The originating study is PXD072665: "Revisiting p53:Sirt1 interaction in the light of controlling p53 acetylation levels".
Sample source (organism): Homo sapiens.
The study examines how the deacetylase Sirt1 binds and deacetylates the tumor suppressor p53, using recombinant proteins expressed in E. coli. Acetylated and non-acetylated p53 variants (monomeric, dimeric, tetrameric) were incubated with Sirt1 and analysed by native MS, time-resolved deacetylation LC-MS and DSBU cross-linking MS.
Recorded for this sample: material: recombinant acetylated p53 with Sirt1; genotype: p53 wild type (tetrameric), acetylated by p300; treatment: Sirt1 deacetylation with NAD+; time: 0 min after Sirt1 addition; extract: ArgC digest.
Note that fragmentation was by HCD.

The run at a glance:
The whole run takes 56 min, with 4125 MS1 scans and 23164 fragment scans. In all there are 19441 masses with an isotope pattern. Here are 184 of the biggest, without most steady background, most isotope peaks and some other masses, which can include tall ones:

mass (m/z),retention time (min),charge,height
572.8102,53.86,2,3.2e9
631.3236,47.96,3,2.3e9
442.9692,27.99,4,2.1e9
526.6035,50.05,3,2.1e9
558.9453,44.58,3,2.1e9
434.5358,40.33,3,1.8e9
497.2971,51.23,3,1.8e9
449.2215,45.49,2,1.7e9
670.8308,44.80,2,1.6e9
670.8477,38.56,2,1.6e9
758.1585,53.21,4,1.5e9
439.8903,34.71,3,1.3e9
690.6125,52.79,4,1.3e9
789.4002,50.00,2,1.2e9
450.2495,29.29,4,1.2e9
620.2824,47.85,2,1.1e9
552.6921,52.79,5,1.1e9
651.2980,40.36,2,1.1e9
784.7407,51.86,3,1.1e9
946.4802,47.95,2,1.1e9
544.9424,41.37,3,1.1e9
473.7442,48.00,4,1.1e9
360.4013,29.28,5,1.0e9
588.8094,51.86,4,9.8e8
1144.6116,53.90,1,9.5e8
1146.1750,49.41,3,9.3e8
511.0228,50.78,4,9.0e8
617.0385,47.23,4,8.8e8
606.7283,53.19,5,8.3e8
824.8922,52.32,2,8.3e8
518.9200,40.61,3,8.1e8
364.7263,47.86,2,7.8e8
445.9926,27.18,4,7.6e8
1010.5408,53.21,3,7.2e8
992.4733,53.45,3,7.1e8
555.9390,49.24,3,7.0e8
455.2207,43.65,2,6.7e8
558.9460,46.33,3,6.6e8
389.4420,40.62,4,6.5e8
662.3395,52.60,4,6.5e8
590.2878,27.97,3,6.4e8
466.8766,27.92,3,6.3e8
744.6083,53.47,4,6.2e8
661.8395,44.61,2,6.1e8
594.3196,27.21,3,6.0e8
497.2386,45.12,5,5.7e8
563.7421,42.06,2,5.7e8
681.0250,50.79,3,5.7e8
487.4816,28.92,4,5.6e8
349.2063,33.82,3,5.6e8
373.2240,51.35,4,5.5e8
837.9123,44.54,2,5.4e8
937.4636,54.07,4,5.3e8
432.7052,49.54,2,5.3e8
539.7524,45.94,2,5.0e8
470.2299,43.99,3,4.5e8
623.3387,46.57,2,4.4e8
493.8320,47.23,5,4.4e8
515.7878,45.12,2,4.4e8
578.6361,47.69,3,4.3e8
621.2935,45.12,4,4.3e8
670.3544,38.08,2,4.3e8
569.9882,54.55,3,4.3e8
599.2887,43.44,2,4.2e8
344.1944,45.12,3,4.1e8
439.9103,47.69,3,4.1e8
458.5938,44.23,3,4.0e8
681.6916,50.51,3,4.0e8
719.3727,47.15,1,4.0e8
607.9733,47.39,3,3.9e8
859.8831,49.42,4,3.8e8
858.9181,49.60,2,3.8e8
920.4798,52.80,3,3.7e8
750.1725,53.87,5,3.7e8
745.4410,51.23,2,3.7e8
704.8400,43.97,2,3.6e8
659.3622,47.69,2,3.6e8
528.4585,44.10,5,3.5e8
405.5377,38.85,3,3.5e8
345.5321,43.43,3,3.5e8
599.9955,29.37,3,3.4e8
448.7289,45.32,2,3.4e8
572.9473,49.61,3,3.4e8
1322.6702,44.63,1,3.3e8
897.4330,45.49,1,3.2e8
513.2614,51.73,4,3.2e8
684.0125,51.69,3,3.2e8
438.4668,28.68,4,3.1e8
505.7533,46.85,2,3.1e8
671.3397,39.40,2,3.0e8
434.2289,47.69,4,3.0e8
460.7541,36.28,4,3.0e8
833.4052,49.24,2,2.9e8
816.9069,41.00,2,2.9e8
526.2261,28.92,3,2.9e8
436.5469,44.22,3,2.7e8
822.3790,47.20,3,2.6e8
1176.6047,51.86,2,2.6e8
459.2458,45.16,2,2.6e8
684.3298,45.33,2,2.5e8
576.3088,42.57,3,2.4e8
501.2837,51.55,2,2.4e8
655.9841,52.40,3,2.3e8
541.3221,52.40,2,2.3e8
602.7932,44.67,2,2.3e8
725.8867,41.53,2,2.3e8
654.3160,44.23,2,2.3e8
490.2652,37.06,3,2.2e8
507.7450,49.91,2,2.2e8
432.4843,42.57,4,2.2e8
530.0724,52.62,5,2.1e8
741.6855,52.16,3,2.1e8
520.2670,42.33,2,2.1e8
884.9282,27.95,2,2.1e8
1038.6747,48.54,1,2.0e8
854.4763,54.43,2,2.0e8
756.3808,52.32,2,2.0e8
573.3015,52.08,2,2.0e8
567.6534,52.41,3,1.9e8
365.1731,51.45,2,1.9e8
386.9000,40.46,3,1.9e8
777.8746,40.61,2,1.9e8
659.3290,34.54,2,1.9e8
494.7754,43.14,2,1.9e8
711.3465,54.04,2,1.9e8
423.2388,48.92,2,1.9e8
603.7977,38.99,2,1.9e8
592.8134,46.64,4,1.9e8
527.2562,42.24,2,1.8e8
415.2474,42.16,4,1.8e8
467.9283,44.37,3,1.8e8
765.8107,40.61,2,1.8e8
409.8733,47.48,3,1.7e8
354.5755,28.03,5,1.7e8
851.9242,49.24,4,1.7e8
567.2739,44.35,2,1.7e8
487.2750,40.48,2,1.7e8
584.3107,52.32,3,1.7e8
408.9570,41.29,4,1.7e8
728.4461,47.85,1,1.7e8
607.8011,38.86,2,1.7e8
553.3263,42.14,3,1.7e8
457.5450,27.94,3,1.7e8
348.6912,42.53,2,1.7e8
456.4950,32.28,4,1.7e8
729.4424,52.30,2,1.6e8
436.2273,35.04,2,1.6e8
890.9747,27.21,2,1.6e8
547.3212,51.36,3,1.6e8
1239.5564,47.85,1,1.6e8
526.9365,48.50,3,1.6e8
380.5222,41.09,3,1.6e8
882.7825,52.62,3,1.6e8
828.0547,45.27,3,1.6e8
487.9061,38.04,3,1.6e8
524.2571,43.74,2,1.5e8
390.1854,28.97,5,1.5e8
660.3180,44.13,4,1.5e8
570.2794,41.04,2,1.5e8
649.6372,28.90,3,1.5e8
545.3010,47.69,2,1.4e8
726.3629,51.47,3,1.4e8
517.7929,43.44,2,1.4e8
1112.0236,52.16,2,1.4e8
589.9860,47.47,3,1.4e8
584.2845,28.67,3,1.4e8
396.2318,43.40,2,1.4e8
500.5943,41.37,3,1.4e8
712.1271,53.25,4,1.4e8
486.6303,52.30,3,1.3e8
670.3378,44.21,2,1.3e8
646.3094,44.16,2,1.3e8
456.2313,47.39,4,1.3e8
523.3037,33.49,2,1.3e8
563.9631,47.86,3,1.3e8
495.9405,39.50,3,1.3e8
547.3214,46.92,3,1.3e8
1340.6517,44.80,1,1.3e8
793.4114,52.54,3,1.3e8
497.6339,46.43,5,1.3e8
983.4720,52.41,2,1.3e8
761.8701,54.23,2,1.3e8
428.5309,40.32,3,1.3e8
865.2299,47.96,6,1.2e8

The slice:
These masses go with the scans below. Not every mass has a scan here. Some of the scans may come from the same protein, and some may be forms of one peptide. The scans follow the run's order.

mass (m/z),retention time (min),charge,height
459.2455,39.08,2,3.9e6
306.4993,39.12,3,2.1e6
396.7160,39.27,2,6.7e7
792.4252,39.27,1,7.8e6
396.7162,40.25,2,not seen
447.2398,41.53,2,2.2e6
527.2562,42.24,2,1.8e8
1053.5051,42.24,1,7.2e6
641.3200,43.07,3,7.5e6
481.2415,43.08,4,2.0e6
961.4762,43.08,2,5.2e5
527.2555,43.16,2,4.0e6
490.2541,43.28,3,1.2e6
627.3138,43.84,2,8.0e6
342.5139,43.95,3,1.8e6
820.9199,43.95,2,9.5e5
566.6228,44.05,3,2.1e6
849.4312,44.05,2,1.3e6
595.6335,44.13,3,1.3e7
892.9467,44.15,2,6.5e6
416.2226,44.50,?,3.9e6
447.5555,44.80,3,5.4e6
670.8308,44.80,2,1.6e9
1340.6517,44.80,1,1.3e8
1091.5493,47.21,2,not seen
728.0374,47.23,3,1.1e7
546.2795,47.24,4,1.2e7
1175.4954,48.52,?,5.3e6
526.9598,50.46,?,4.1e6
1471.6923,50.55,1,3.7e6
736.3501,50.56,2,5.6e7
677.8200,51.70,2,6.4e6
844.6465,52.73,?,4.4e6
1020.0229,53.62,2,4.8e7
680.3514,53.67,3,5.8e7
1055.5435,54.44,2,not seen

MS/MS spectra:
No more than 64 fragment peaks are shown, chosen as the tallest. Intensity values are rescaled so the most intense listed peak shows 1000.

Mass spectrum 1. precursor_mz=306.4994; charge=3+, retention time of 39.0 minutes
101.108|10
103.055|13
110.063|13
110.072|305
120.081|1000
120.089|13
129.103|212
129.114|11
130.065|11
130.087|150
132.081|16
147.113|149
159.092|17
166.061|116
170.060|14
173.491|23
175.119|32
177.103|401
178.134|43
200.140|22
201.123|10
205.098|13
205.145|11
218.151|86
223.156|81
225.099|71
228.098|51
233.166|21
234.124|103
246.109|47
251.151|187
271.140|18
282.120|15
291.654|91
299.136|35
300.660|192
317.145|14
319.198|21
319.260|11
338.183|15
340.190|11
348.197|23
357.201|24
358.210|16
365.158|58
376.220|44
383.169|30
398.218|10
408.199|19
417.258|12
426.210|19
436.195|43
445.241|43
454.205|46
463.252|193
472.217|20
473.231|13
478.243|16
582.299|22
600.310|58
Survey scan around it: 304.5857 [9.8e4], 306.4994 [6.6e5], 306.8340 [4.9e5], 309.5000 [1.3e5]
Interpretation: GFLHSGTAK
Chance of being right: 0.99
Protein: Cellular tumor antigen p53 (TP53, P04637)
Fragment matches:
- 120.081: immonium F
- 177.103: a2
- 110.072: immonium H
- 129.103: y1-H2O
- 463.252: y5
- 300.660: y6 2+
- 251.151: LH internal
- 130.087: y1-NH3
- 147.113: y1
- 291.654: y6-H2O 2+
- 218.151: y2
- 223.156: LH-CO internal
- 225.099: HS internal
- 600.310: y6
- 228.098: SGT-H2O internal
- 246.109: SGT internal
- 376.220: y4
- 445.241: y5-H2O
- 383.169: HSGT internal
- 357.201: y7 2+
- 348.197: y7-H2O 2+
- 582.299: y6-H2O
- 200.140: y2-H2O
- 319.198: y3
- 358.210: y4-H2O
- 282.120: HSG internal
- 338.183: LHS internal
- 317.145: SGTA internal
- 205.098: b2
- 201.123: y2-NH3
- 101.108: immonium K
- 398.218: FLH internal

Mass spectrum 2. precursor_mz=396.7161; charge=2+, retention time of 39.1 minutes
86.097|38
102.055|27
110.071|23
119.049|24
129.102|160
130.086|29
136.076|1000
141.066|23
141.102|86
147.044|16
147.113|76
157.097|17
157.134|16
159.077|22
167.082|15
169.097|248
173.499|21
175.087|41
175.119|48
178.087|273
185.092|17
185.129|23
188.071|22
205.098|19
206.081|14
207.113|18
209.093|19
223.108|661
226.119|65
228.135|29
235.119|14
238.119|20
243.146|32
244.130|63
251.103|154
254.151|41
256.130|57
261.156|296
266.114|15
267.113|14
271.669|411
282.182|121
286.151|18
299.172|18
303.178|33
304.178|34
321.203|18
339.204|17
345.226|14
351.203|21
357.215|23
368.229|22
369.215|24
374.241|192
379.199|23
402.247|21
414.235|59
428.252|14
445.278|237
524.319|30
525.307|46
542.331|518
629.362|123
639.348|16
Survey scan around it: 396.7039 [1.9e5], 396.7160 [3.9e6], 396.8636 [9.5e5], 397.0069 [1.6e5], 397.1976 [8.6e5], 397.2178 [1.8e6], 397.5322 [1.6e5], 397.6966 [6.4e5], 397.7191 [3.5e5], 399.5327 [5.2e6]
Interpretation: YSPALNK
Chance of being right: 0.99
Protein: Cellular tumor antigen p53 (TP53, P04637)
Fragment matches:
- 136.076: immonium Y
- 223.108: a2
- 542.331: y5
- 271.669: y5 2+
- 261.156: y2
- 169.097: PA internal
- 445.278: y4
- 374.241: y3
- 129.102: y1-H2O
- 251.103: b2
- 629.362: y6
- 282.182: PAL internal
- 141.102: PA-CO internal
- 147.113: y1
- 244.130: y2-NH3
- 256.130: SPA internal
- 525.307: y5-NH3
- 86.097: immonium L/I
- 243.146: y2-H2O
- 228.135: LN internal
- 130.086: y1-NH3
- 369.215: SPAL internal
- 185.129: AL internal
- 357.215: y3-NH3
- 238.119: SPA-H2O internal
- 299.172: ALN internal
- 157.097: SP-CO internal
- 185.092: SP internal
- 157.134: AL-CO internal
- 167.082: SP-H2O internal
- 428.252: y4-NH3

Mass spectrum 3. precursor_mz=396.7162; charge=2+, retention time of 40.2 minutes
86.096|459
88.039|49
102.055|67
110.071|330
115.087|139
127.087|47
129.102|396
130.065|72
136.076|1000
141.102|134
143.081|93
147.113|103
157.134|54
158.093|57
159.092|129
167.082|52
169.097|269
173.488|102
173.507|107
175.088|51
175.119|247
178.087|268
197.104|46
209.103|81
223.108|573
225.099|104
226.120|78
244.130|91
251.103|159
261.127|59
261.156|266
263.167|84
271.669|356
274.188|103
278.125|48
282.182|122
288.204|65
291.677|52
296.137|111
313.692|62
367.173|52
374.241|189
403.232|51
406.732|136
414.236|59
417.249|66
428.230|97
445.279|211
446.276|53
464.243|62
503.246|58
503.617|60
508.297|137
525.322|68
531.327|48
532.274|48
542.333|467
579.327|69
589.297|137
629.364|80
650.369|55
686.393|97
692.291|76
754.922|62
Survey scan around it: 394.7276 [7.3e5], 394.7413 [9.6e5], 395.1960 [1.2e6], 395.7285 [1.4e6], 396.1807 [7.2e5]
The same precursor as scan 2. The peaks in common include that scan's b2, y1, y2, y3, y4, y5, y5 2+ and y6.
Interpretation: YSPALNK
Chance of being right: 0.99
Protein: Cellular tumor antigen p53 (TP53, P04637)
Fragment matches:
- 136.076: immonium Y
- 223.108: a2
- 542.333: y5
- 86.096: immonium L/I
- 129.102: y1-H2O
- 271.669: y5 2+
- 169.097: PA internal
- 261.156: y2
- 445.279: y4
- 374.241: y3
- 251.103: b2
- 141.102: PA-CO internal
- 282.182: PAL internal
- 147.113: y1
- 244.130: y2-NH3
- 629.364: y6
- 532.274: b5

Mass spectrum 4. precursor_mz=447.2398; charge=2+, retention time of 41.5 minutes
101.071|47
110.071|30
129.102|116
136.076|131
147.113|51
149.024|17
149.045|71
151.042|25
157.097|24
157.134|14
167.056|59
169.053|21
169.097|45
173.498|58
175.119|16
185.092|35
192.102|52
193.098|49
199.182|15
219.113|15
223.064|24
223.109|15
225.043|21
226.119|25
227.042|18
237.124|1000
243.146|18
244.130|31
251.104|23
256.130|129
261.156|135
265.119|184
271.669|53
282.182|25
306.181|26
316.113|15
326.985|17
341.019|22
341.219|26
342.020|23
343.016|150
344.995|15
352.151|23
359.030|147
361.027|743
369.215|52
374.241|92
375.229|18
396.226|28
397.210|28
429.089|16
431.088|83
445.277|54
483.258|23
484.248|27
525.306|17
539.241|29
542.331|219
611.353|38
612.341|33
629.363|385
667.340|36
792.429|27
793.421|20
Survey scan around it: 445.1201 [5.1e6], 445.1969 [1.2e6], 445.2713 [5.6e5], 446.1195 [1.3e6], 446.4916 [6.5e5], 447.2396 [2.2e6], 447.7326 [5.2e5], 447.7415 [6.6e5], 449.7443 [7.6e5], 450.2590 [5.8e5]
Against scan 3, this peptide measures about 101.05 Da heavier. Shared peaks include scan 3's y1, y2, y3, y4, y5, y5 2+ and y6. Shifted by that mass: scan 3's b2 to 352.151 (b3 here).
Interpretation: TYSPALNK
Chance of being right: 0.99
Protein: Cellular tumor antigen p53 (TP53, P04637)
Fragment matches:
- 237.124: a2
- 629.363: y6
- 542.331: y5
- 265.119: b2
- 261.156: y2
- 136.076: immonium Y
- 256.130: SPA internal
- 129.102: y1-H2O
- 374.241: y3
- 445.277: y4
- 271.669: y5 2+
- 369.215: SPAL internal
- 147.113: y1
- 169.097: PA internal
- 611.353: y6-H2O
- 185.092: SP internal
- 612.341: y6-NH3
- 244.130: y2-NH3
- 396.226: PALN internal
- 792.429: y7
- 306.181: y6-H2O 2+
- 282.182: PAL internal
- 157.097: SP-CO internal
- 251.104: YS internal
- 352.151: b3
- 243.146: y2-H2O
- 525.306: y5-NH3
- 223.109: YS-CO internal

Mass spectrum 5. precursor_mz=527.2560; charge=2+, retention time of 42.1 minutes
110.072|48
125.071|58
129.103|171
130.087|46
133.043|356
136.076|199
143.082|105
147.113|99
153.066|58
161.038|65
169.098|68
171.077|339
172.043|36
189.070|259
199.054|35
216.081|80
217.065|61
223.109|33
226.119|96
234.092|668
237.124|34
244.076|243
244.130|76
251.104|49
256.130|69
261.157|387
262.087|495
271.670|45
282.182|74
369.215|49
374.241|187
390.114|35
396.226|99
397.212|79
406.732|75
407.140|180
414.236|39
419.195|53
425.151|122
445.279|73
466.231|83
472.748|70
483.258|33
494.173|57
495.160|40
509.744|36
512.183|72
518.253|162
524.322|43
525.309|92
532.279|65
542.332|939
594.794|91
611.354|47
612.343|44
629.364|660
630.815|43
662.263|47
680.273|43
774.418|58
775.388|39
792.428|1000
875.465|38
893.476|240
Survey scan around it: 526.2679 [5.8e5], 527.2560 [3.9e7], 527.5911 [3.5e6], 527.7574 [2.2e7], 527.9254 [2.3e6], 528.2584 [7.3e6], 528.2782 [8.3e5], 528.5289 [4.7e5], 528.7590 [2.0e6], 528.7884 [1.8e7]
Compared with scan 4, this peptide measures about 160.03 Da heavier. Recurring here: that scan's y1, y2, y3, y4, y5, y5 2+, y6 and y7. Shifted by that mass: scan 4's b2 to 425.151 (b3 here), b3 to 512.183 (b4 here).
Interpretation: C[Carbamidomethyl]TYSPALNK
Chance of being right: 0.99
Protein: Cellular tumor antigen p53 (TP53, P04637)
Fragment matches:
- 792.428: y7
- 542.332: y5
- 234.092: a2
- 629.364: y6
- 262.087: b2
- 261.157: y2
- 133.043: a1
- 244.076: b2-H2O
- 893.476: y8
- 136.076: immonium Y
- 374.241: y3
- 407.140: b3-H2O
- 129.103: y1-H2O
- 518.253: precursor-H2O 2+
- 425.151: b3
- 396.226: PALN internal
- 147.113: y1
- 525.309: y5-NH3
- 244.130: y2-NH3
- 282.182: PAL internal
- 445.279: y4
- 512.183: b4
- 256.130: SPA internal
- 169.098: PA internal
- 774.418: y7-H2O
- 494.173: b4-H2O
- 419.195: YSPA internal
- 369.215: SPAL internal
- 251.104: YS internal
- 662.263: b6-H2O
- 611.354: y6-H2O
- 130.087: y1-NH3
- 271.670: y5 2+
- 612.343: y6-NH3
- 680.273: b6
- 875.465: y8-H2O
- 223.109: YS-CO internal

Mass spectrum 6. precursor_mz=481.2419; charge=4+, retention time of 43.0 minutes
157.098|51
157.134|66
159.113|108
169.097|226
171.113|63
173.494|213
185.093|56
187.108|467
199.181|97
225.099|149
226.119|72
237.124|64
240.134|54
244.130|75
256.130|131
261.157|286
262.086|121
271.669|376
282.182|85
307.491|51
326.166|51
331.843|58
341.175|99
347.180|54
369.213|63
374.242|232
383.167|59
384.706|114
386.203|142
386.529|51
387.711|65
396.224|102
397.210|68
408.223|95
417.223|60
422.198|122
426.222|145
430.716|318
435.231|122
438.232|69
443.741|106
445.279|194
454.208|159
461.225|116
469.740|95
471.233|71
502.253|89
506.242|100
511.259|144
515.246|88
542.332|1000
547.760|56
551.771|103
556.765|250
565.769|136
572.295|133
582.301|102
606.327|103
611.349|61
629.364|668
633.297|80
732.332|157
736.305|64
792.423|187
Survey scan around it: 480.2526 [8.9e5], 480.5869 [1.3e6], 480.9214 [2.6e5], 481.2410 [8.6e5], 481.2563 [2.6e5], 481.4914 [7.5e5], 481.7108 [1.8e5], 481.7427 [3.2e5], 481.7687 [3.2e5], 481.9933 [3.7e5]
Relative to scan 5, the neutral mass is about 868.44 Da heavier. The peaks in common include scan 5's y2, y3, y4, y5, y5 2+, y6 and y7.
Interpretation: HSGTAKSVTC[Carbamidomethyl]TYSPALNK
Chance of being right: 0.99
Protein: Cellular tumor antigen p53 (TP53, P04637)
Fragment matches:
- 542.332: y5
- 629.364: y6
- 187.108: SV internal
- 271.669: y5 2+
- 261.157: y2
- 556.765: b11-H2O 2+
- 374.242: y3
- 169.097: PA internal
- 445.279: y4
- 792.423: y7
- 454.208: b5
- 225.099: b2
- 426.222: b9-H2O 2+
- 565.769: b11 2+
- 256.130: SPA internal
- 435.231: b9 2+
- 262.086: TC[Carbamidomethyl] internal
- 384.706: b8 2+
- 159.113: SV-CO internal
- 582.301: b6
- 396.224: PALN internal
- 506.242: b10-H2O 2+
- 515.246: b10 2+
- 282.182: PAL internal
- 244.130: y2-NH3
- 438.232: y8-H2O 2+
- 387.711: y7-H2O 2+
- 369.213: SPAL internal
- 611.349: y6-H2O
- 383.167: b4
- 185.093: SP internal
- 157.098: SP-CO internal
- 326.166: b7-H2O 2+

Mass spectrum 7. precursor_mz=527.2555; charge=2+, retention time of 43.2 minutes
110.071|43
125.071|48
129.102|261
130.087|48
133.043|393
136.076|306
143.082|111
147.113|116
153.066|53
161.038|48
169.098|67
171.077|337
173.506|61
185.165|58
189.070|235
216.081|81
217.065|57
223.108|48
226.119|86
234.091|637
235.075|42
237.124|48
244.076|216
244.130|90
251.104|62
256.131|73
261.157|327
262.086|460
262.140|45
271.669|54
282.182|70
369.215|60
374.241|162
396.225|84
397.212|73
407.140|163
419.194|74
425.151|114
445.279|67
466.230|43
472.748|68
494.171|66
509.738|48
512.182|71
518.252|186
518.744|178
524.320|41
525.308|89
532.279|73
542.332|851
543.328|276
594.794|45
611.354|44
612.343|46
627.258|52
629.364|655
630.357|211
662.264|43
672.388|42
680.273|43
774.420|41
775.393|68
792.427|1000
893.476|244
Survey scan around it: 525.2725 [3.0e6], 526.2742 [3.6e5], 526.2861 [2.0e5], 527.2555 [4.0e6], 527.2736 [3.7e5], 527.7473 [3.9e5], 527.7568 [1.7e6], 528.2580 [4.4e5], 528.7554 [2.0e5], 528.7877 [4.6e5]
The same precursor as scan 5. Recurring here: scan 5's y2, y3, y4, y5, y5 2+, y6, y7 and y8.
Interpretation: C[Carbamidomethyl]TYSPALNK
Chance of being right: 0.99
Protein: Cellular tumor antigen p53 (TP53, P04637)
Fragment matches:
- 792.427: y7
- 542.332: y5
- 629.364: y6
- 234.091: a2
- 262.086: b2
- 133.043: a1
- 261.157: y2
- 136.076: immonium Y
- 129.102: y1-H2O
- 893.476: y8
- 244.076: b2-H2O
- 518.252: precursor-H2O 2+
- 518.744: precursor-NH3 2+
- 407.140: b3-H2O
- 374.241: y3
- 147.113: y1
- 425.151: b3
- 244.130: y2-NH3
- 525.308: y5-NH3
- 396.225: PALN internal
- 419.194: YSPA internal
- 256.131: SPA internal
- 512.182: b4
- 282.182: PAL internal
- 169.098: PA internal
- 445.279: y4
- 494.171: b4-H2O
- 251.104: YS internal
- 369.215: SPAL internal
- 271.669: y5 2+
- 130.087: y1-NH3
- 223.108: YS-CO internal
- 612.343: y6-NH3
- 611.354: y6-H2O
- 662.264: b6-H2O
- 680.273: b6
- 774.420: y7-H2O

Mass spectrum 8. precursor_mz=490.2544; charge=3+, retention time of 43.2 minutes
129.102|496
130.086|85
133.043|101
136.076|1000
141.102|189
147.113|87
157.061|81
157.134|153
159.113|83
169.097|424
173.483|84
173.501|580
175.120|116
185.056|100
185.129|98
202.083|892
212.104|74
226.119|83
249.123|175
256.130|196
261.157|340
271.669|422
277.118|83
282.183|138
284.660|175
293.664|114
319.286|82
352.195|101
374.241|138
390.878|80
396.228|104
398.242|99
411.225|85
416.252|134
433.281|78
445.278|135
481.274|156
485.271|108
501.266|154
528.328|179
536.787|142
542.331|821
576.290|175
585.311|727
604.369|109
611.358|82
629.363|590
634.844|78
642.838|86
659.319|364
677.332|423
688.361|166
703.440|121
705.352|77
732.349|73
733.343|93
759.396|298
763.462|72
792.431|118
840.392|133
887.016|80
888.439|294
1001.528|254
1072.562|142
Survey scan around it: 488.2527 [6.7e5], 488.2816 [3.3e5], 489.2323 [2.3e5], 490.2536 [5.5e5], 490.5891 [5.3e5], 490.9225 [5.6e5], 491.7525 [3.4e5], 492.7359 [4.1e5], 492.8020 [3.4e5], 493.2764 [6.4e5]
Against scan 5, the neutral mass is about 415.24 Da heavier. The peaks in common include scan 5's y1, y2, y3, y4, y5, y5 2+, y6 and y7. Shifted by that mass: scan 5's b2 to 677.332 (b6 here), b3 to 840.392 (b7 here).
Interpretation: KSVTC[Carbamidomethyl]TYSPALNK
Chance of being right: 0.99
Protein: Cellular tumor antigen p53 (TP53, P04637)
Fragment matches:
- 136.076: immonium Y
- 542.331: y5
- 629.363: y6
- 129.102: y1-H2O
- 677.332: b6
- 271.669: y5 2+
- 659.319: b6-H2O
- 261.157: y2
- 256.130: SPA internal
- 282.183: PAL internal
- 374.241: y3
- 445.278: y4
- 416.252: b4
- 840.392: b7
- 792.431: y7
- 396.228: PALN internal
- 133.043: immonium C(cam)
- 398.242: b4-H2O
- 147.113: y1
- 130.086: y1-NH3
- 611.358: y6-H2O

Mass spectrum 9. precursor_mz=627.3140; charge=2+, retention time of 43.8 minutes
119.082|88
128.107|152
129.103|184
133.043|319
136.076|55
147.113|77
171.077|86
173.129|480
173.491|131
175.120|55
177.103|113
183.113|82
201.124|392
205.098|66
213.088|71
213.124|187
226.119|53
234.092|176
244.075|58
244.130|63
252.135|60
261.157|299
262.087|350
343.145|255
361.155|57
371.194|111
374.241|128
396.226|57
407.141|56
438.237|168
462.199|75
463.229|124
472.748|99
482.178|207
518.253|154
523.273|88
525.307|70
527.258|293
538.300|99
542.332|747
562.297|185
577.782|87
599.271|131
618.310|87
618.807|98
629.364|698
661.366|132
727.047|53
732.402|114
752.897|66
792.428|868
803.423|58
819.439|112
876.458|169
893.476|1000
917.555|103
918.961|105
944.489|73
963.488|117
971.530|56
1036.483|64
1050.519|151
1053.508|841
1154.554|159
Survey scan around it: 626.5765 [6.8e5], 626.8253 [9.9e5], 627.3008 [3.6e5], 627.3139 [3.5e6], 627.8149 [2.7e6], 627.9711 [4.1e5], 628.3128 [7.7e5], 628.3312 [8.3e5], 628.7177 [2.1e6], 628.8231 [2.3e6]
Relative to scan 5, the neutral mass is about 200.12 Da heavier. Shared peaks include that scan's y1, y2, y3, y5, y6, y7 and y8. Moved by the same mass: scan 5's b2 to 462.199 (b4 here).
Interpretation: VTC[Carbamidomethyl]TYSPALNK
Chance of being right: 0.99
Protein: Cellular tumor antigen p53 (TP53, P04637)
Fragment matches:
- 893.476: y8
- 792.428: y7
- 1053.508: y9
- 542.332: y5
- 629.364: y6
- 173.129: a2
- 201.124: b2
- 262.087: TC[Carbamidomethyl] internal
- 133.043: immonium C(cam)
- 261.157: y2
- 527.258: y9 2+
- 343.145: b3-H2O
- 129.103: y1-H2O
- 234.092: TC[Carbamidomethyl]-CO internal
- 876.458: y8-NH3
- 438.237: y8-H2O 2+
- 1154.554: y10
- 518.253: y9-H2O 2+
- 374.241: y3
- 618.807: precursor-NH3 2+
- 577.782: y10 2+
- 618.310: precursor-H2O 2+
- 183.113: b2-H2O
- 147.113: y1
- 462.199: b4
- 525.307: y5-NH3
- 1036.483: y9-NH3
- 244.130: y2-NH3
- 244.075: TC[Carbamidomethyl]-H2O internal
- 361.155: b3
- 396.226: PALN internal
- 136.076: immonium Y

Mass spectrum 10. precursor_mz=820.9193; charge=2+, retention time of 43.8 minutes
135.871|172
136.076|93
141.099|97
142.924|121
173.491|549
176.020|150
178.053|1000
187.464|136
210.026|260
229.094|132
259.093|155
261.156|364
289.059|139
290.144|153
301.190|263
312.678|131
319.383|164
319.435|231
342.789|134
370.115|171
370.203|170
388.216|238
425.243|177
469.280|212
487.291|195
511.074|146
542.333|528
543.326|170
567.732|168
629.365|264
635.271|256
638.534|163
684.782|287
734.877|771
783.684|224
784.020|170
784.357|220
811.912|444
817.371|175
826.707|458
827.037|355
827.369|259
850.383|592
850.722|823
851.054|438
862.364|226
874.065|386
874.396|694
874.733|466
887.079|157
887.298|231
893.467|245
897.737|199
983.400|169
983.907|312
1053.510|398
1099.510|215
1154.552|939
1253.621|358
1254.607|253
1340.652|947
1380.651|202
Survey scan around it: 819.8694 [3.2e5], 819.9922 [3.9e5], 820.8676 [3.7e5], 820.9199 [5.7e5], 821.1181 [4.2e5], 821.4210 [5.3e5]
Relative to scan 8, this peptide measures about 172.08 Da heavier. The peaks in common include that scan's y2, y5 and y6.
Interpretation: TAKSVTC[Carbamidomethyl]TYSPALNK
Chance of being right: 0.99
Protein: Cellular tumor antigen p53 (TP53, P04637)
Fragment matches:
- 1340.652: y12
- 1154.552: y10
- 734.877: y13 2+
- 542.333: y5
- 811.912: precursor-H2O 2+
- 1053.510: y9
- 261.156: y2
- 1253.621: y11
- 629.365: y6
- 301.190: b3
- 893.467: y8
- 388.216: b4
- 1099.510: b10
- 469.280: b5-H2O
- 487.291: b5
- 370.203: b4-H2O
- 136.076: immonium Y

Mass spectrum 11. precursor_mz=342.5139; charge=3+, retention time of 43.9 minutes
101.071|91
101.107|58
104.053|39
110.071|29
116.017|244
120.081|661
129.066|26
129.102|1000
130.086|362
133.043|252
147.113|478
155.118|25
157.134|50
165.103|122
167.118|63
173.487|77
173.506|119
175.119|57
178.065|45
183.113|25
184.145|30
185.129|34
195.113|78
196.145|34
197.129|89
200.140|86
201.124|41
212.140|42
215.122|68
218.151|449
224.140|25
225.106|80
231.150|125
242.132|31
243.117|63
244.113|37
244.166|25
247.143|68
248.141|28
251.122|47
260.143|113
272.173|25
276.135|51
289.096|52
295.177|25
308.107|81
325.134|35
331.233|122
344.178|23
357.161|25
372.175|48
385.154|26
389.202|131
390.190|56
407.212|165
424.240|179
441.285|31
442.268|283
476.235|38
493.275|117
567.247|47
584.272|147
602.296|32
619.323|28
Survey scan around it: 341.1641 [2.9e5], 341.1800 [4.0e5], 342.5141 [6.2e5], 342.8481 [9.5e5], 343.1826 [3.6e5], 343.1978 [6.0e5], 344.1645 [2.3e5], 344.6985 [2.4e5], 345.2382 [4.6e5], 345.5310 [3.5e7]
Interpretation: KMFC[Carbamidomethyl]QLAK
Chance of being right: 0.99
Protein: Cellular tumor antigen p53 (TP53, P04637)
Fragment matches:
- 129.102: y1-H2O
- 120.081: immonium F
- 147.113: y1
- 218.151: y2
- 130.086: y1-NH3
- 442.268: y4-NH3
- 133.043: immonium C(cam)
- 407.212: b3
- 389.202: b3-H2O
- 331.233: y3
- 260.143: b2
- 101.071: immonium Q
- 200.140: y2-H2O
- 308.107: FC[Carbamidomethyl] internal
- 243.117: b2-NH3
- 101.107: a1
- 390.190: b3-NH3
- 289.096: C[Carbamidomethyl]Q internal
- 157.134: LA-CO internal
- 567.247: b4
- 201.124: y2-NH3
- 104.053: immonium M
- 185.129: LA internal
- 602.296: y5-NH3
- 242.132: b2-H2O
- 441.285: y4-H2O
- 619.323: y5

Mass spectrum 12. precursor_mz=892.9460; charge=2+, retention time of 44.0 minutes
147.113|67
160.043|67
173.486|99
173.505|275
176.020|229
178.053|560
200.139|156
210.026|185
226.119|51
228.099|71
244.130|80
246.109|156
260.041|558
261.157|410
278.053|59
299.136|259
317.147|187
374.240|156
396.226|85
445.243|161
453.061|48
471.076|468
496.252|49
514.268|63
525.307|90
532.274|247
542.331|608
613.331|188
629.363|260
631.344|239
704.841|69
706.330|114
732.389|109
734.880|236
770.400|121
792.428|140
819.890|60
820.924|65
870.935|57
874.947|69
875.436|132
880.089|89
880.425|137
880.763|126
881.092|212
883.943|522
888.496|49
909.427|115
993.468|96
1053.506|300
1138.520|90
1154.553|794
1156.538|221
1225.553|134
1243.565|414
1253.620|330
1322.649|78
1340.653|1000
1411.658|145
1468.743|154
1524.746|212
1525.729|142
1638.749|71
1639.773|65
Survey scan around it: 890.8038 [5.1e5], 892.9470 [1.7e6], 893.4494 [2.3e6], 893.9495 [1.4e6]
Compared with scan 6, the neutral mass is about 137.06 Da lighter. Recurring here: scan 6's y2, y3, y5, y6 and y7. Moved by the same mass: that scan's b4 to 246.109 (b3 here), b5 to 317.147 (b4 here), b6 to 445.243 (b5 here).
Interpretation: SGTAKSVTC[Carbamidomethyl]TYSPALNK
Chance of being right: 0.99
Protein: Cellular tumor antigen p53 (TP53, P04637)
Fragment matches:
- 1340.653: y12
- 1154.553: y10
- 542.331: y5
- 883.943: precursor-H2O 2+
- 1243.565: b12
- 261.157: y2
- 1253.620: y11
- 1053.506: y9
- 629.363: y6
- 299.136: b4-H2O
- 532.274: b6
- 631.344: b7
- 734.880: y13 2+
- 1156.538: b11
- 1524.746: b15
- 613.331: b7-H2O
- 317.147: b4
- 445.243: b5
- 374.240: y3
- 246.109: b3
- 200.139: AK internal
- 1468.743: y13
- 1411.658: b14
- 792.428: y7
- 1225.553: b12-H2O
- 770.400: y14 2+
- 706.330: b14 2+
- 732.389: b8
- 993.468: b10
- 525.307: y5-NH3
- 1138.520: b11-H2O
- 396.226: PALN internal
- 244.130: y2-NH3
- 1322.649: y12-H2O
- 228.099: b3-H2O
- 147.113: y1
- 820.924: y15 2+
- 514.268: b6-H2O
- 819.890: b16 2+

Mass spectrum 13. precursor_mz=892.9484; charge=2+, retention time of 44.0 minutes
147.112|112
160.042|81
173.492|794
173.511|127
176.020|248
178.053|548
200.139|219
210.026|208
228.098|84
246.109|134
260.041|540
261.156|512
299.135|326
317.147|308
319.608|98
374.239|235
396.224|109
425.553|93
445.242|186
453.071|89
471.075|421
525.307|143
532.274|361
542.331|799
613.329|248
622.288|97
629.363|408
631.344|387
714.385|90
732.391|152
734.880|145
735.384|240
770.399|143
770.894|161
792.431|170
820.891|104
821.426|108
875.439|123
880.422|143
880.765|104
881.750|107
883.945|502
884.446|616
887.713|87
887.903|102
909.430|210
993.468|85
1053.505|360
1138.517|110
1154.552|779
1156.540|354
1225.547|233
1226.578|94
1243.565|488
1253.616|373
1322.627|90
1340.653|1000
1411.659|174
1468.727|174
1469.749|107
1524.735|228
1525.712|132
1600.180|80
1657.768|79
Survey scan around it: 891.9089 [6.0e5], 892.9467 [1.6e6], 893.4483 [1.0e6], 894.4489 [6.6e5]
Same precursor as scan 12 and at about the same time. The peaks in common include scan 12's y7, y9, y10, y11, y12, y13, y13 2+ and y14 2+.
Interpretation: SGTAKSVTC[Carbamidomethyl]TYSPALNK
Chance of being right: 0.99
Protein: Cellular tumor antigen p53 (TP53, P04637)
Fragment matches:
- 1340.653: y12
- 542.331: y5
- 1154.552: y10
- 884.446: precursor-NH3 2+
- 261.156: y2
- 883.945: precursor-H2O 2+
- 1243.565: b12
- 629.363: y6
- 631.344: b7
- 1253.616: y11
- 532.274: b6
- 1053.505: y9
- 1156.540: b11
- 299.135: b4-H2O
- 317.147: b4
- 613.329: b7-H2O
- 735.384: y13 2+ M+1
- 374.239: y3
- 1225.547: b12-H2O
- 1524.735: b15
- 200.139: AK internal
- 445.242: b5
- 1411.659: b14
- 1468.727: y13
- 792.431: y7
- 770.894: y14 2+ M+1
- 732.391: b8
- 734.880: y13 2+
- 525.307: y5-NH3
- 770.399: y14 2+
- 246.109: b3
- 147.112: y1
- 1138.517: b11-H2O
- 396.224: PALN internal
- 622.288: b12 2+
- 714.385: b8-H2O
- 1322.627: b13-H2O
- 993.468: b10
- 228.098: b3-H2O

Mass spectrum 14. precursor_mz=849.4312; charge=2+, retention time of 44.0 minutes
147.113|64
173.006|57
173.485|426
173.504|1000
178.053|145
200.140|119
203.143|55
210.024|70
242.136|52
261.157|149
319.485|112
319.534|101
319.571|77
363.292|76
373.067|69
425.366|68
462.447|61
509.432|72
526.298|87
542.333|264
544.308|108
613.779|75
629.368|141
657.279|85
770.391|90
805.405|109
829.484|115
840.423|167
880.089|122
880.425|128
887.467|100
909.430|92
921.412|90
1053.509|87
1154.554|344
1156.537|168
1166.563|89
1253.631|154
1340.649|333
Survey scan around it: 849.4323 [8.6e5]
Against scan 10, this peptide measures about 57.02 Da heavier. The peaks in common include that scan's y2, y5, y6, y9, y10, y11 and y12. Shifted by that mass: that scan's b5 to 544.308 (b6 here), b10 to 1156.537 (b11 here).
Interpretation: GTAKSVTC[Carbamidomethyl]TYSPALNK
Chance of being right: 0.99
Protein: Cellular tumor antigen p53 (TP53, P04637)
Fragment matches:
- 1154.554: y10
- 1340.649: y12
- 542.333: y5
- 1156.537: b11
- 840.423: precursor-H2O 2+
- 1253.631: y11
- 261.157: y2
- 629.368: y6
- 544.308: b6
- 770.391: y14 2+
- 1053.509: y9
- 526.298: b6-H2O
- 147.113: y1

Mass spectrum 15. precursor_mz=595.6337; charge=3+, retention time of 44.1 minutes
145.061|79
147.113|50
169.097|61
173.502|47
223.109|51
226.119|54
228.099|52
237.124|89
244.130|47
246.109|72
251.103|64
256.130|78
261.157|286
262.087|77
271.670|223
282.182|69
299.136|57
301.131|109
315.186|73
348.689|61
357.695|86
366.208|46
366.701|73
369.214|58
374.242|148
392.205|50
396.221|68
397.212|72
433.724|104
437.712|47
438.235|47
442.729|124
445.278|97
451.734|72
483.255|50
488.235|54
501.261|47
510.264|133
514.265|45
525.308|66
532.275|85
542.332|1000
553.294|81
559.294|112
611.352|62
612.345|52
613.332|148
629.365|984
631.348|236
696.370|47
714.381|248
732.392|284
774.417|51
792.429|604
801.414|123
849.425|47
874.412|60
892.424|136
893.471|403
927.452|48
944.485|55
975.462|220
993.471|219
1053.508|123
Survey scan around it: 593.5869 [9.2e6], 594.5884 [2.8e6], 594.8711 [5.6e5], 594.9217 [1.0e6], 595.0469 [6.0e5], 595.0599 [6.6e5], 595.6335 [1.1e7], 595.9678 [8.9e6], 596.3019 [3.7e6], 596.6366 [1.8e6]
The same neutral mass as scan 12, at another charge and at about the same time. Recurring here: that scan's b10, y1, y2, y3, y5, y6, y7 and y9.
Interpretation: SGTAKSVTC[Carbamidomethyl]TYSPALNK
Chance of being right: 0.99
Protein: Cellular tumor antigen p53 (TP53, P04637)
Fragment matches:
- 542.332: y5
- 629.365: y6
- 792.429: y7
- 893.471: y8
- 261.157: y2
- 732.392: b8
- 714.381: b8-H2O
- 631.348: b7
- 271.670: y5 2+
- 975.462: b10-H2O
- 993.471: b10
- 374.242: y3
- 613.332: b7-H2O
- 892.424: b9
- 1053.508: y9
- 445.278: y4
- 357.695: b8-H2O 2+
- 532.275: b6
- 145.061: b2
- 256.130: SPA internal
- 262.087: TC[Carbamidomethyl] internal
- 315.186: y6 2+
- 366.701: b8 2+
- 246.109: b3
- 282.182: PAL internal
- 525.308: y5-NH3
- 251.103: YS internal
- 611.352: y6-H2O
- 169.097: PA internal
- 874.412: b9-H2O
- 369.214: SPAL internal
- 299.136: b4-H2O
- 488.235: b10-H2O 2+
- 228.099: b3-H2O
- 774.417: y7-H2O
- 223.109: YS-CO internal
- 147.113: y1
- 438.235: y8-H2O 2+
- 244.130: y2-NH3
- 437.712: b9-H2O 2+
- 514.265: b6-H2O

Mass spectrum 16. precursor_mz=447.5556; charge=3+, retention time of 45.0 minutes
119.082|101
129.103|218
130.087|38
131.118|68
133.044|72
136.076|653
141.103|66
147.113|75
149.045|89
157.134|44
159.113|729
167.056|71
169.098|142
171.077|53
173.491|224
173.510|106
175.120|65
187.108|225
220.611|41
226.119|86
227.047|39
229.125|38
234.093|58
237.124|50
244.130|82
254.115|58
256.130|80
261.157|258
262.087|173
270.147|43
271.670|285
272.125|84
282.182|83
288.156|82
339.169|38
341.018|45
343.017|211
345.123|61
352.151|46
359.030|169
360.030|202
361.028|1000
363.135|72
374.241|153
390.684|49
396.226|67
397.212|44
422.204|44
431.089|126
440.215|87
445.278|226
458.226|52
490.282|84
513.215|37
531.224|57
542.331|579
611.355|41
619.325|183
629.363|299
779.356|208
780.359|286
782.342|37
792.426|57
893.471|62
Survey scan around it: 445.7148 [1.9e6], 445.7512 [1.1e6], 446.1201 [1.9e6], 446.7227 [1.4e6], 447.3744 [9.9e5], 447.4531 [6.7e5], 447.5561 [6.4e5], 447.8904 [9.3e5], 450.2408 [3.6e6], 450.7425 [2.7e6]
Against scan 9, the neutral mass is about 87.03 Da heavier. The peaks in common include that scan's y1, y2, y3, y5, y6, y7 and y8. Shifted by that mass: that scan's b2 to 288.156 (b3 here).
Interpretation: SVTC[Carbamidomethyl]TYSPALNK
Chance of being right: 0.99
Protein: Cellular tumor antigen p53 (TP53, P04637)
Fragment matches:
- 159.113: a2
- 136.076: immonium Y
- 542.331: y5
- 629.363: y6
- 271.670: y5 2+
- 261.157: y2
- 445.278: y4
- 187.108: b2
- 129.103: y1-H2O
- 262.087: TC[Carbamidomethyl] internal
- 374.241: y3
- 169.098: b2-H2O
- 282.182: PAL internal
- 244.130: y2-NH3
- 288.156: b3
- 256.130: SPA internal
- 147.113: y1
- 133.044: immonium C(cam)
- 363.135: TC[Carbamidomethyl]T internal
- 396.226: PALN internal
- 893.471: y8
- 345.123: TC[Carbamidomethyl]T-H2O internal
- 234.093: TC[Carbamidomethyl]-CO internal
- 531.224: b5-H2O
- 792.426: y7
- 352.151: TYS internal
- 270.147: b3-H2O
- 611.355: y6-H2O
- 130.087: y1-NH3

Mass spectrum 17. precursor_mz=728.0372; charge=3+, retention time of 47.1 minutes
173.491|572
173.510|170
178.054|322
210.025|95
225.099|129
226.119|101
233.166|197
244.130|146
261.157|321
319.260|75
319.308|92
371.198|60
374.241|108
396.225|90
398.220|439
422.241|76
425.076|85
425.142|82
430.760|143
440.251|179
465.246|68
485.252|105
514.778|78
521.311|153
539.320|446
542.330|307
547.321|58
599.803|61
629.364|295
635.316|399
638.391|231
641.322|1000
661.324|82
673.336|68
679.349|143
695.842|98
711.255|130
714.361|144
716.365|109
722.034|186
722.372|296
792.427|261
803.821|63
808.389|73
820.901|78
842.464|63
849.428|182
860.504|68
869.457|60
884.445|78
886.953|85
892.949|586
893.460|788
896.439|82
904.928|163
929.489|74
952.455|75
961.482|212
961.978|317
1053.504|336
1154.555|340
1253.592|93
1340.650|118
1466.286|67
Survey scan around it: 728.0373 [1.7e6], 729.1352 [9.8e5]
Compared with scan 6, the neutral mass is about 260.15 Da heavier. The peaks in common include that scan's y3, y5, y6 and y7. Shifted by that mass, divided by the ion's charge: that scan's b2 to 485.252 (b4 here), b5 to 714.361 (b7 here), b6 to 842.464 (b8 here), b8 2+ to 514.778 (b10 2+ here), b11 2+ to 695.842 (b13 2+ here).
Interpretation: FLHSGTAKSVTC[Carbamidomethyl]TYSPALNK
Chance of being right: 0.99
Protein: Cellular tumor antigen p53 (TP53, P04637)
Fragment matches:
- 641.322: y18 3+
- 893.460: y8
- 892.949: y17 2+
- 398.220: b3
- 1154.555: y10
- 1053.504: y9
- 261.157: b2
- 961.978: b18 2+ M+1
- 542.330: y5
- 722.372: precursor-NH3 3+
- 629.364: y6
- 792.427: y7
- 961.482: b18 2+
- 233.166: a2
- 722.034: precursor-H2O 3+
- 849.428: y16 2+
- 904.928: b17 2+
- 244.130: y2-NH3
- 714.361: b7
- 225.099: HS internal
- 1340.650: y12
- 374.241: y3
- 485.252: b4
- 695.842: b13 2+
- 396.225: PALN internal
- 896.439: b17-NH3 2+
- 884.445: y17-NH3 2+
- 820.901: b15 2+
- 514.778: b10 2+
- 929.489: b9
- 465.246: b9 2+
- 842.464: b8

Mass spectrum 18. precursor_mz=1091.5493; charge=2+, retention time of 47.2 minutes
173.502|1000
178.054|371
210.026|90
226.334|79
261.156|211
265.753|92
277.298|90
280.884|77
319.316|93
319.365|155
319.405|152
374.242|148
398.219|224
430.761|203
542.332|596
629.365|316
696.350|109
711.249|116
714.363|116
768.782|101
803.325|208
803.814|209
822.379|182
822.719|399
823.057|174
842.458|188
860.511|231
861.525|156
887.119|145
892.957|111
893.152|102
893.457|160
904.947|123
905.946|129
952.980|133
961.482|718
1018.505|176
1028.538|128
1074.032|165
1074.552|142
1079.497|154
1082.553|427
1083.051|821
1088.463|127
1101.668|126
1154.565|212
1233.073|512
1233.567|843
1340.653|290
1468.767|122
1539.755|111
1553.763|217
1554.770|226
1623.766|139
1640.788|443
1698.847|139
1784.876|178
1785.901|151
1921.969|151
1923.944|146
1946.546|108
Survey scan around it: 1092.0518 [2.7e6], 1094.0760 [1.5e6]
Same neutral mass as scan 17, at another charge and at about the same time. The peaks in common include scan 17's b18 2+, y3, y5, y6, y8, y10, y12 and y17 2+.
Interpretation: FLHSGTAKSVTC[Carbamidomethyl]TYSPALNK
Chance of being right: 0.99
Protein: Cellular tumor antigen p53 (TP53, P04637)
Fragment matches:
- 1083.051: precursor-NH3 2+
- 961.482: b18 2+
- 542.332: y5
- 1640.788: b15
- 1082.553: precursor-H2O 2+
- 629.365: y6
- 1340.653: y12
- 1554.770: b14 M+1
- 398.219: b3
- 1553.763: b14
- 1154.565: y10
- 261.156: b2
- 842.458: b8
- 1784.876: y17
- 1018.505: b19 2+
- 893.457: y8
- 1921.969: b18
- 374.242: y3
- 1623.766: b15-NH3
- 952.980: b18-NH3 2+
- 1028.538: b10
- 904.947: b17 2+
- 1468.767: y13
- 714.363: b7
- 1539.755: y14
- 892.957: y17 2+
- 696.350: b7-H2O

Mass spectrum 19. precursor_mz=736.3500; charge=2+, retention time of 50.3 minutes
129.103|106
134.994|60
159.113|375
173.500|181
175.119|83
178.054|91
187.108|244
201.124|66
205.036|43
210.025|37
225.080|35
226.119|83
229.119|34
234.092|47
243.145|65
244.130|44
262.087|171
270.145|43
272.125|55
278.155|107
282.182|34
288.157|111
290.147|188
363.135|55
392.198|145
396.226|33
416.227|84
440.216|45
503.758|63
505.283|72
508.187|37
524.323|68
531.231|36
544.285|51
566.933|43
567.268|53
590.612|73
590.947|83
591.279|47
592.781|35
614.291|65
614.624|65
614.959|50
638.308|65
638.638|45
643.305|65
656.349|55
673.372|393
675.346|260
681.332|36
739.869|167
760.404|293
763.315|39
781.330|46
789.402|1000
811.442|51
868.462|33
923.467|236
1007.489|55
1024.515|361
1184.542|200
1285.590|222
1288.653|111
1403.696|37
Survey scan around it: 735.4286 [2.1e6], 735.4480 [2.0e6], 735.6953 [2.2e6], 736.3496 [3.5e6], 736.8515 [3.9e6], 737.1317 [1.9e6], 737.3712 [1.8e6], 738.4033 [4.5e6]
Relative to scan 16, the neutral mass is about 131.04 Da heavier. Shared peaks include scan 16's b2 and b3. Shifted by that mass: that scan's y1 to 278.155 (y2 here), y2 to 392.198 (y3 here), y3 to 505.283 (y4 here), y5 to 673.372 (y6 here), y6 to 760.404 (y7 here).
Interpretation: SVTC[Carbamidomethyl]TYSPALNKM
Chance of being right: 0.99
Protein: Cellular tumor antigen p53 (TP53, P04637)
Fragment matches:
- 673.372: y6
- 159.113: a2
- 1024.515: y9
- 760.404: y7
- 187.108: b2
- 923.467: y8
- 1285.590: y11
- 1184.542: y10
- 262.087: TC[Carbamidomethyl] internal
- 392.198: y3
- 288.157: b3
- 278.155: y2
- 505.283: y4
- 524.323: PALNK internal
- 201.124: VT internal
- 243.145: NK internal
- 643.305: y11 2+
- 503.758: y9-H2O 2+
- 1007.489: y9-NH3
- 656.349: y6-NH3
- 363.135: TC[Carbamidomethyl]T internal
- 234.092: TC[Carbamidomethyl]-CO internal
- 270.145: b3-H2O
- 592.781: y10 2+
- 282.182: PAL internal
- 396.226: PALN internal

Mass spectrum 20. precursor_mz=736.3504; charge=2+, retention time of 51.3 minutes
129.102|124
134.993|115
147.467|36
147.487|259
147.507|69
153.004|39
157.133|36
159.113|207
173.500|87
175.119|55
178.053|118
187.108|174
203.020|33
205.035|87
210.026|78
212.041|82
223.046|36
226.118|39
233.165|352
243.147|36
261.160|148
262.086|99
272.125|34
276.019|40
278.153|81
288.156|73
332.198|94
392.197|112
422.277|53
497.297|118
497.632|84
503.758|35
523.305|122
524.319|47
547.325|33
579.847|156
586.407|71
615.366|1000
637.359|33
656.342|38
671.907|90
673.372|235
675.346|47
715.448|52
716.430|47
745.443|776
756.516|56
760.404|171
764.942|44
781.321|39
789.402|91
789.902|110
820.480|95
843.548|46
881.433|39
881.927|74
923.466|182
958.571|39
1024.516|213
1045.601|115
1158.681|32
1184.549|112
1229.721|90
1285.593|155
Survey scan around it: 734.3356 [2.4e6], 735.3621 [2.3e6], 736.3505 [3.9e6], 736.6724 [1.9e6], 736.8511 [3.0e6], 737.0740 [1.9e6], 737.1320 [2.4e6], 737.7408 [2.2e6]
The same precursor as scan 19. Shared peaks include scan 19's y2, y3, y6, y7, y8, y9, y10 and y11.
Interpretation: SVTC[Carbamidomethyl]TYSPALNKM
Chance of being right: 0.99
Protein: Cellular tumor antigen p53 (TP53, P04637)
Fragment matches:
- 673.372: y6
- 1024.516: y9
- 159.113: a2
- 923.466: y8
- 187.108: b2
- 760.404: y7
- 1285.593: y11
- 392.197: y3
- 1184.549: y10
- 278.153: y2
- 288.156: b3
- 524.319: PALNK internal
- 781.321: b7-H2O
- 656.342: y6-NH3
- 503.758: y9-H2O 2+

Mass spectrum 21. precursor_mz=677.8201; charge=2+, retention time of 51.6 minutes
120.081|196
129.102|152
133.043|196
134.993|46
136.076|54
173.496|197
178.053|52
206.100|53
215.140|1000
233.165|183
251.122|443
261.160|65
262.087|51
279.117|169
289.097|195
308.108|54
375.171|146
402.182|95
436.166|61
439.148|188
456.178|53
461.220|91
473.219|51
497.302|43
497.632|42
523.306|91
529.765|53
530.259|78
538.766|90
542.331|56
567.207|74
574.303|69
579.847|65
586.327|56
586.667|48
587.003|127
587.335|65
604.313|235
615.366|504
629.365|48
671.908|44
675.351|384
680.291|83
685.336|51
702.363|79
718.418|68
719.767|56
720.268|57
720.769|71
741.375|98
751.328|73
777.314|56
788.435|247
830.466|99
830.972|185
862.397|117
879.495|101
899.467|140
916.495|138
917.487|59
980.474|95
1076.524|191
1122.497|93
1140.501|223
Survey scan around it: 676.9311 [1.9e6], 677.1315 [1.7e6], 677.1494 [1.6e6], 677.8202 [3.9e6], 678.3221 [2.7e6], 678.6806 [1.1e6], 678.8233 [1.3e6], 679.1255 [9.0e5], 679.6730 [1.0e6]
Interpretation: MFC[Carbamidomethyl]QLAKTC[Carbamidomethyl]PV
Chance of being right: 0.99
Protein: Cellular tumor antigen p53 (TP53, P04637)
Fragment matches:
- 215.140: y2
- 251.122: a2
- 675.351: y6
- 788.435: y7
- 604.313: y5
- 1140.501: b9
- 133.043: immonium C(cam)
- 120.081: immonium F
- 289.097: C[Carbamidomethyl]Q internal
- 1076.524: y9
- 439.148: b3
- 279.117: b2
- 375.171: y3
- 899.467: y8-NH3
- 916.495: y8
- 862.397: b7-NH3
- 402.182: C[Carbamidomethyl]QL internal
- 980.474: b8
- 1122.497: b9-H2O
- 461.220: AKTC[Carbamidomethyl] internal
- 538.766: y9 2+
- 680.291: b5
- 567.207: b4
- 751.328: b6
- 436.166: FC[Carbamidomethyl]Q internal
- 308.108: FC[Carbamidomethyl] internal
- 529.765: y9-H2O 2+
- 473.219: C[Carbamidomethyl]QLA internal
- 262.087: TC[Carbamidomethyl] internal

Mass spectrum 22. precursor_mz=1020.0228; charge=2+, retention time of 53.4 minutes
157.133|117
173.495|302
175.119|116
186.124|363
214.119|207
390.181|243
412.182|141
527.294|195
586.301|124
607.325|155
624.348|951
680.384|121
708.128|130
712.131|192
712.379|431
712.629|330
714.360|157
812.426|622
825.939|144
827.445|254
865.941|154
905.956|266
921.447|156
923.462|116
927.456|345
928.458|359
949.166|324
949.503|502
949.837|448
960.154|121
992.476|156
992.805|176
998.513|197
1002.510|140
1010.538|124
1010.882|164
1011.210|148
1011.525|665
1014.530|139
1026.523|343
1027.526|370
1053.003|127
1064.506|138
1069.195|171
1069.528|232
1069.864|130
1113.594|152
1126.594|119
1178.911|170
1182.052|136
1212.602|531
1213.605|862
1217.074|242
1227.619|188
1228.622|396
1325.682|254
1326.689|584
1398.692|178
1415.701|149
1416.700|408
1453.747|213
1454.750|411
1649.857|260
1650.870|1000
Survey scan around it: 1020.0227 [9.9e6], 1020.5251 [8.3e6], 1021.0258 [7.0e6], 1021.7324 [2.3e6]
Interpretation: KTC[Carbamidomethyl]PVQLWVDSTPPPGTR
Chance of being right: 0.99
Protein: Cellular tumor antigen p53 (TP53, P04637)
Fragment matches:
- 624.348: y6
- 812.426: y8
- 1212.602: y11
- 1027.526: y10 M+1
- 928.458: y9 M+1
- 927.456: y9
- 1026.523: y10
- 1649.857: y15
- 1325.682: y12
- 827.445: b7
- 390.181: b3
- 1453.747: y13
- 527.294: y5
- 1227.619: b10
- 714.360: b6
- 607.325: y6-NH3
- 1415.701: b12
- 586.301: b5
- 175.119: y1

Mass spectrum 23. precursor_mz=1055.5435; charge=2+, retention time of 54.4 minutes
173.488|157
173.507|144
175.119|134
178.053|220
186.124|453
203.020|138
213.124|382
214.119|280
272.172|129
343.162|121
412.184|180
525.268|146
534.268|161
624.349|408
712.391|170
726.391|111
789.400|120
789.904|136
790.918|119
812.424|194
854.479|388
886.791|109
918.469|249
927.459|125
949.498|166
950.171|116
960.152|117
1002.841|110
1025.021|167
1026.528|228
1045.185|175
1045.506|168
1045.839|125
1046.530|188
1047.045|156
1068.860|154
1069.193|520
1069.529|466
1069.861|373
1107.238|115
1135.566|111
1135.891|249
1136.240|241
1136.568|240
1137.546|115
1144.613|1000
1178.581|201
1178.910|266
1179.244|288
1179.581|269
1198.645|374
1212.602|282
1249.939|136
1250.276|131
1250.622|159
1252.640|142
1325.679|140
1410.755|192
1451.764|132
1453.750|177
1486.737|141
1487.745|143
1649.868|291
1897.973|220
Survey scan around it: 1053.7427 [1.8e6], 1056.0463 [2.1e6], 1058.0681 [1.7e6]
Relative to scan 22, the neutral mass is about 71.04 Da heavier. Recurring here: that scan's y6, y8, y9, y10, y11, y12, y13 and y15. Moved by the same mass: that scan's b12 to 1486.737 (b13 here).
Interpretation: AKTC[Carbamidomethyl]PVQLWVDSTPPPGTR
Chance of being right: 0.99
Protein: Cellular tumor antigen p53 (TP53, P04637)
Fragment matches:
- 624.349: y6
- 1649.868: y15
- 1212.602: y11
- 1026.528: y10
- 812.424: y8
- 1046.530: precursor-H2O 2+
- 1453.750: y13
- 534.268: b9-NH3 2+
- 1047.045: precursor-NH3 2+
- 1487.745: b13 M+1
- 1486.737: b13
- 1325.679: y12
- 175.119: y1
- 927.459: y9

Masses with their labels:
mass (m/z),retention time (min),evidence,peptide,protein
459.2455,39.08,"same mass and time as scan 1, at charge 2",GFLHSGTAK,TP53
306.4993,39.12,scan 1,GFLHSGTAK,TP53
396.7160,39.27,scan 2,YSPALNK,TP53
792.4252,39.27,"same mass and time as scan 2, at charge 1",YSPALNK,TP53
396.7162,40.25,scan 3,YSPALNK,TP53
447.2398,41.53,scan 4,TYSPALNK,TP53
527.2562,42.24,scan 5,C[Carbamidomethyl]TYSPALNK,TP53
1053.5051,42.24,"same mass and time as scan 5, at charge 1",C[Carbamidomethyl]TYSPALNK,TP53
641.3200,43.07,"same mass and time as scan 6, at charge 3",HSGTAKSVTC[Carbamidomethyl]TYSPALNK,TP53
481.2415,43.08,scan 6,HSGTAKSVTC[Carbamidomethyl]TYSPALNK,TP53
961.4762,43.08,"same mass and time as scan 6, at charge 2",HSGTAKSVTC[Carbamidomethyl]TYSPALNK,TP53
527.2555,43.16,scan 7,C[Carbamidomethyl]TYSPALNK,TP53
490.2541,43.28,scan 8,KSVTC[Carbamidomethyl]TYSPALNK,TP53
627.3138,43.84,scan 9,VTC[Carbamidomethyl]TYSPALNK,TP53
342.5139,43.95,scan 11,KMFC[Carbamidomethyl]QLAK,TP53
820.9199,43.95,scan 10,TAKSVTC[Carbamidomethyl]TYSPALNK,TP53
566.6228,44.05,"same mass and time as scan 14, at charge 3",GTAKSVTC[Carbamidomethyl]TYSPALNK,TP53
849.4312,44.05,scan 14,GTAKSVTC[Carbamidomethyl]TYSPALNK,TP53
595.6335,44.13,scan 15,SGTAKSVTC[Carbamidomethyl]TYSPALNK,TP53
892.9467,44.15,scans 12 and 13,SGTAKSVTC[Carbamidomethyl]TYSPALNK,TP53
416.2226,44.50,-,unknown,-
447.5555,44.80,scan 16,SVTC[Carbamidomethyl]TYSPALNK,TP53
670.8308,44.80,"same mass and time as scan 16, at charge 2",SVTC[Carbamidomethyl]TYSPALNK,TP53
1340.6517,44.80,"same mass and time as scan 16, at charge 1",SVTC[Carbamidomethyl]TYSPALNK,TP53
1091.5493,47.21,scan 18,FLHSGTAKSVTC[Carbamidomethyl]TYSPALNK,TP53
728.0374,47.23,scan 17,FLHSGTAKSVTC[Carbamidomethyl]TYSPALNK,TP53
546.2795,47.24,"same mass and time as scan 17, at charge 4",FLHSGTAKSVTC[Carbamidomethyl]TYSPALNK,TP53
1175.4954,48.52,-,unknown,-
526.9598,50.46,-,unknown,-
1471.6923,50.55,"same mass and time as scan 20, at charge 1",SVTC[Carbamidomethyl]TYSPALNKM,TP53
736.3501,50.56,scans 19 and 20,SVTC[Carbamidomethyl]TYSPALNKM,TP53
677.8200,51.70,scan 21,MFC[Carbamidomethyl]QLAKTC[Carbamidomethyl]PV,TP53
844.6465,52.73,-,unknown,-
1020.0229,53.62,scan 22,KTC[Carbamidomethyl]PVQLWVDSTPPPGTR,TP53
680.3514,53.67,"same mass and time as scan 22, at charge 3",KTC[Carbamidomethyl]PVQLWVDSTPPPGTR,TP53
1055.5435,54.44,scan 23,AKTC[Carbamidomethyl]PVQLWVDSTPPPGTR,TP53

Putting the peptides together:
- Scans 1, 2, 3, 4, 5, 6, 7, 8, 9, 10, 11, 12, 13, 14, 15, 16, 17, 18, 19, 20, 21, 22 and 23: 17 peptides of Cellular tumor antigen p53 (TP53, P04637). These scans cover residues 112-156 of its 393 residues.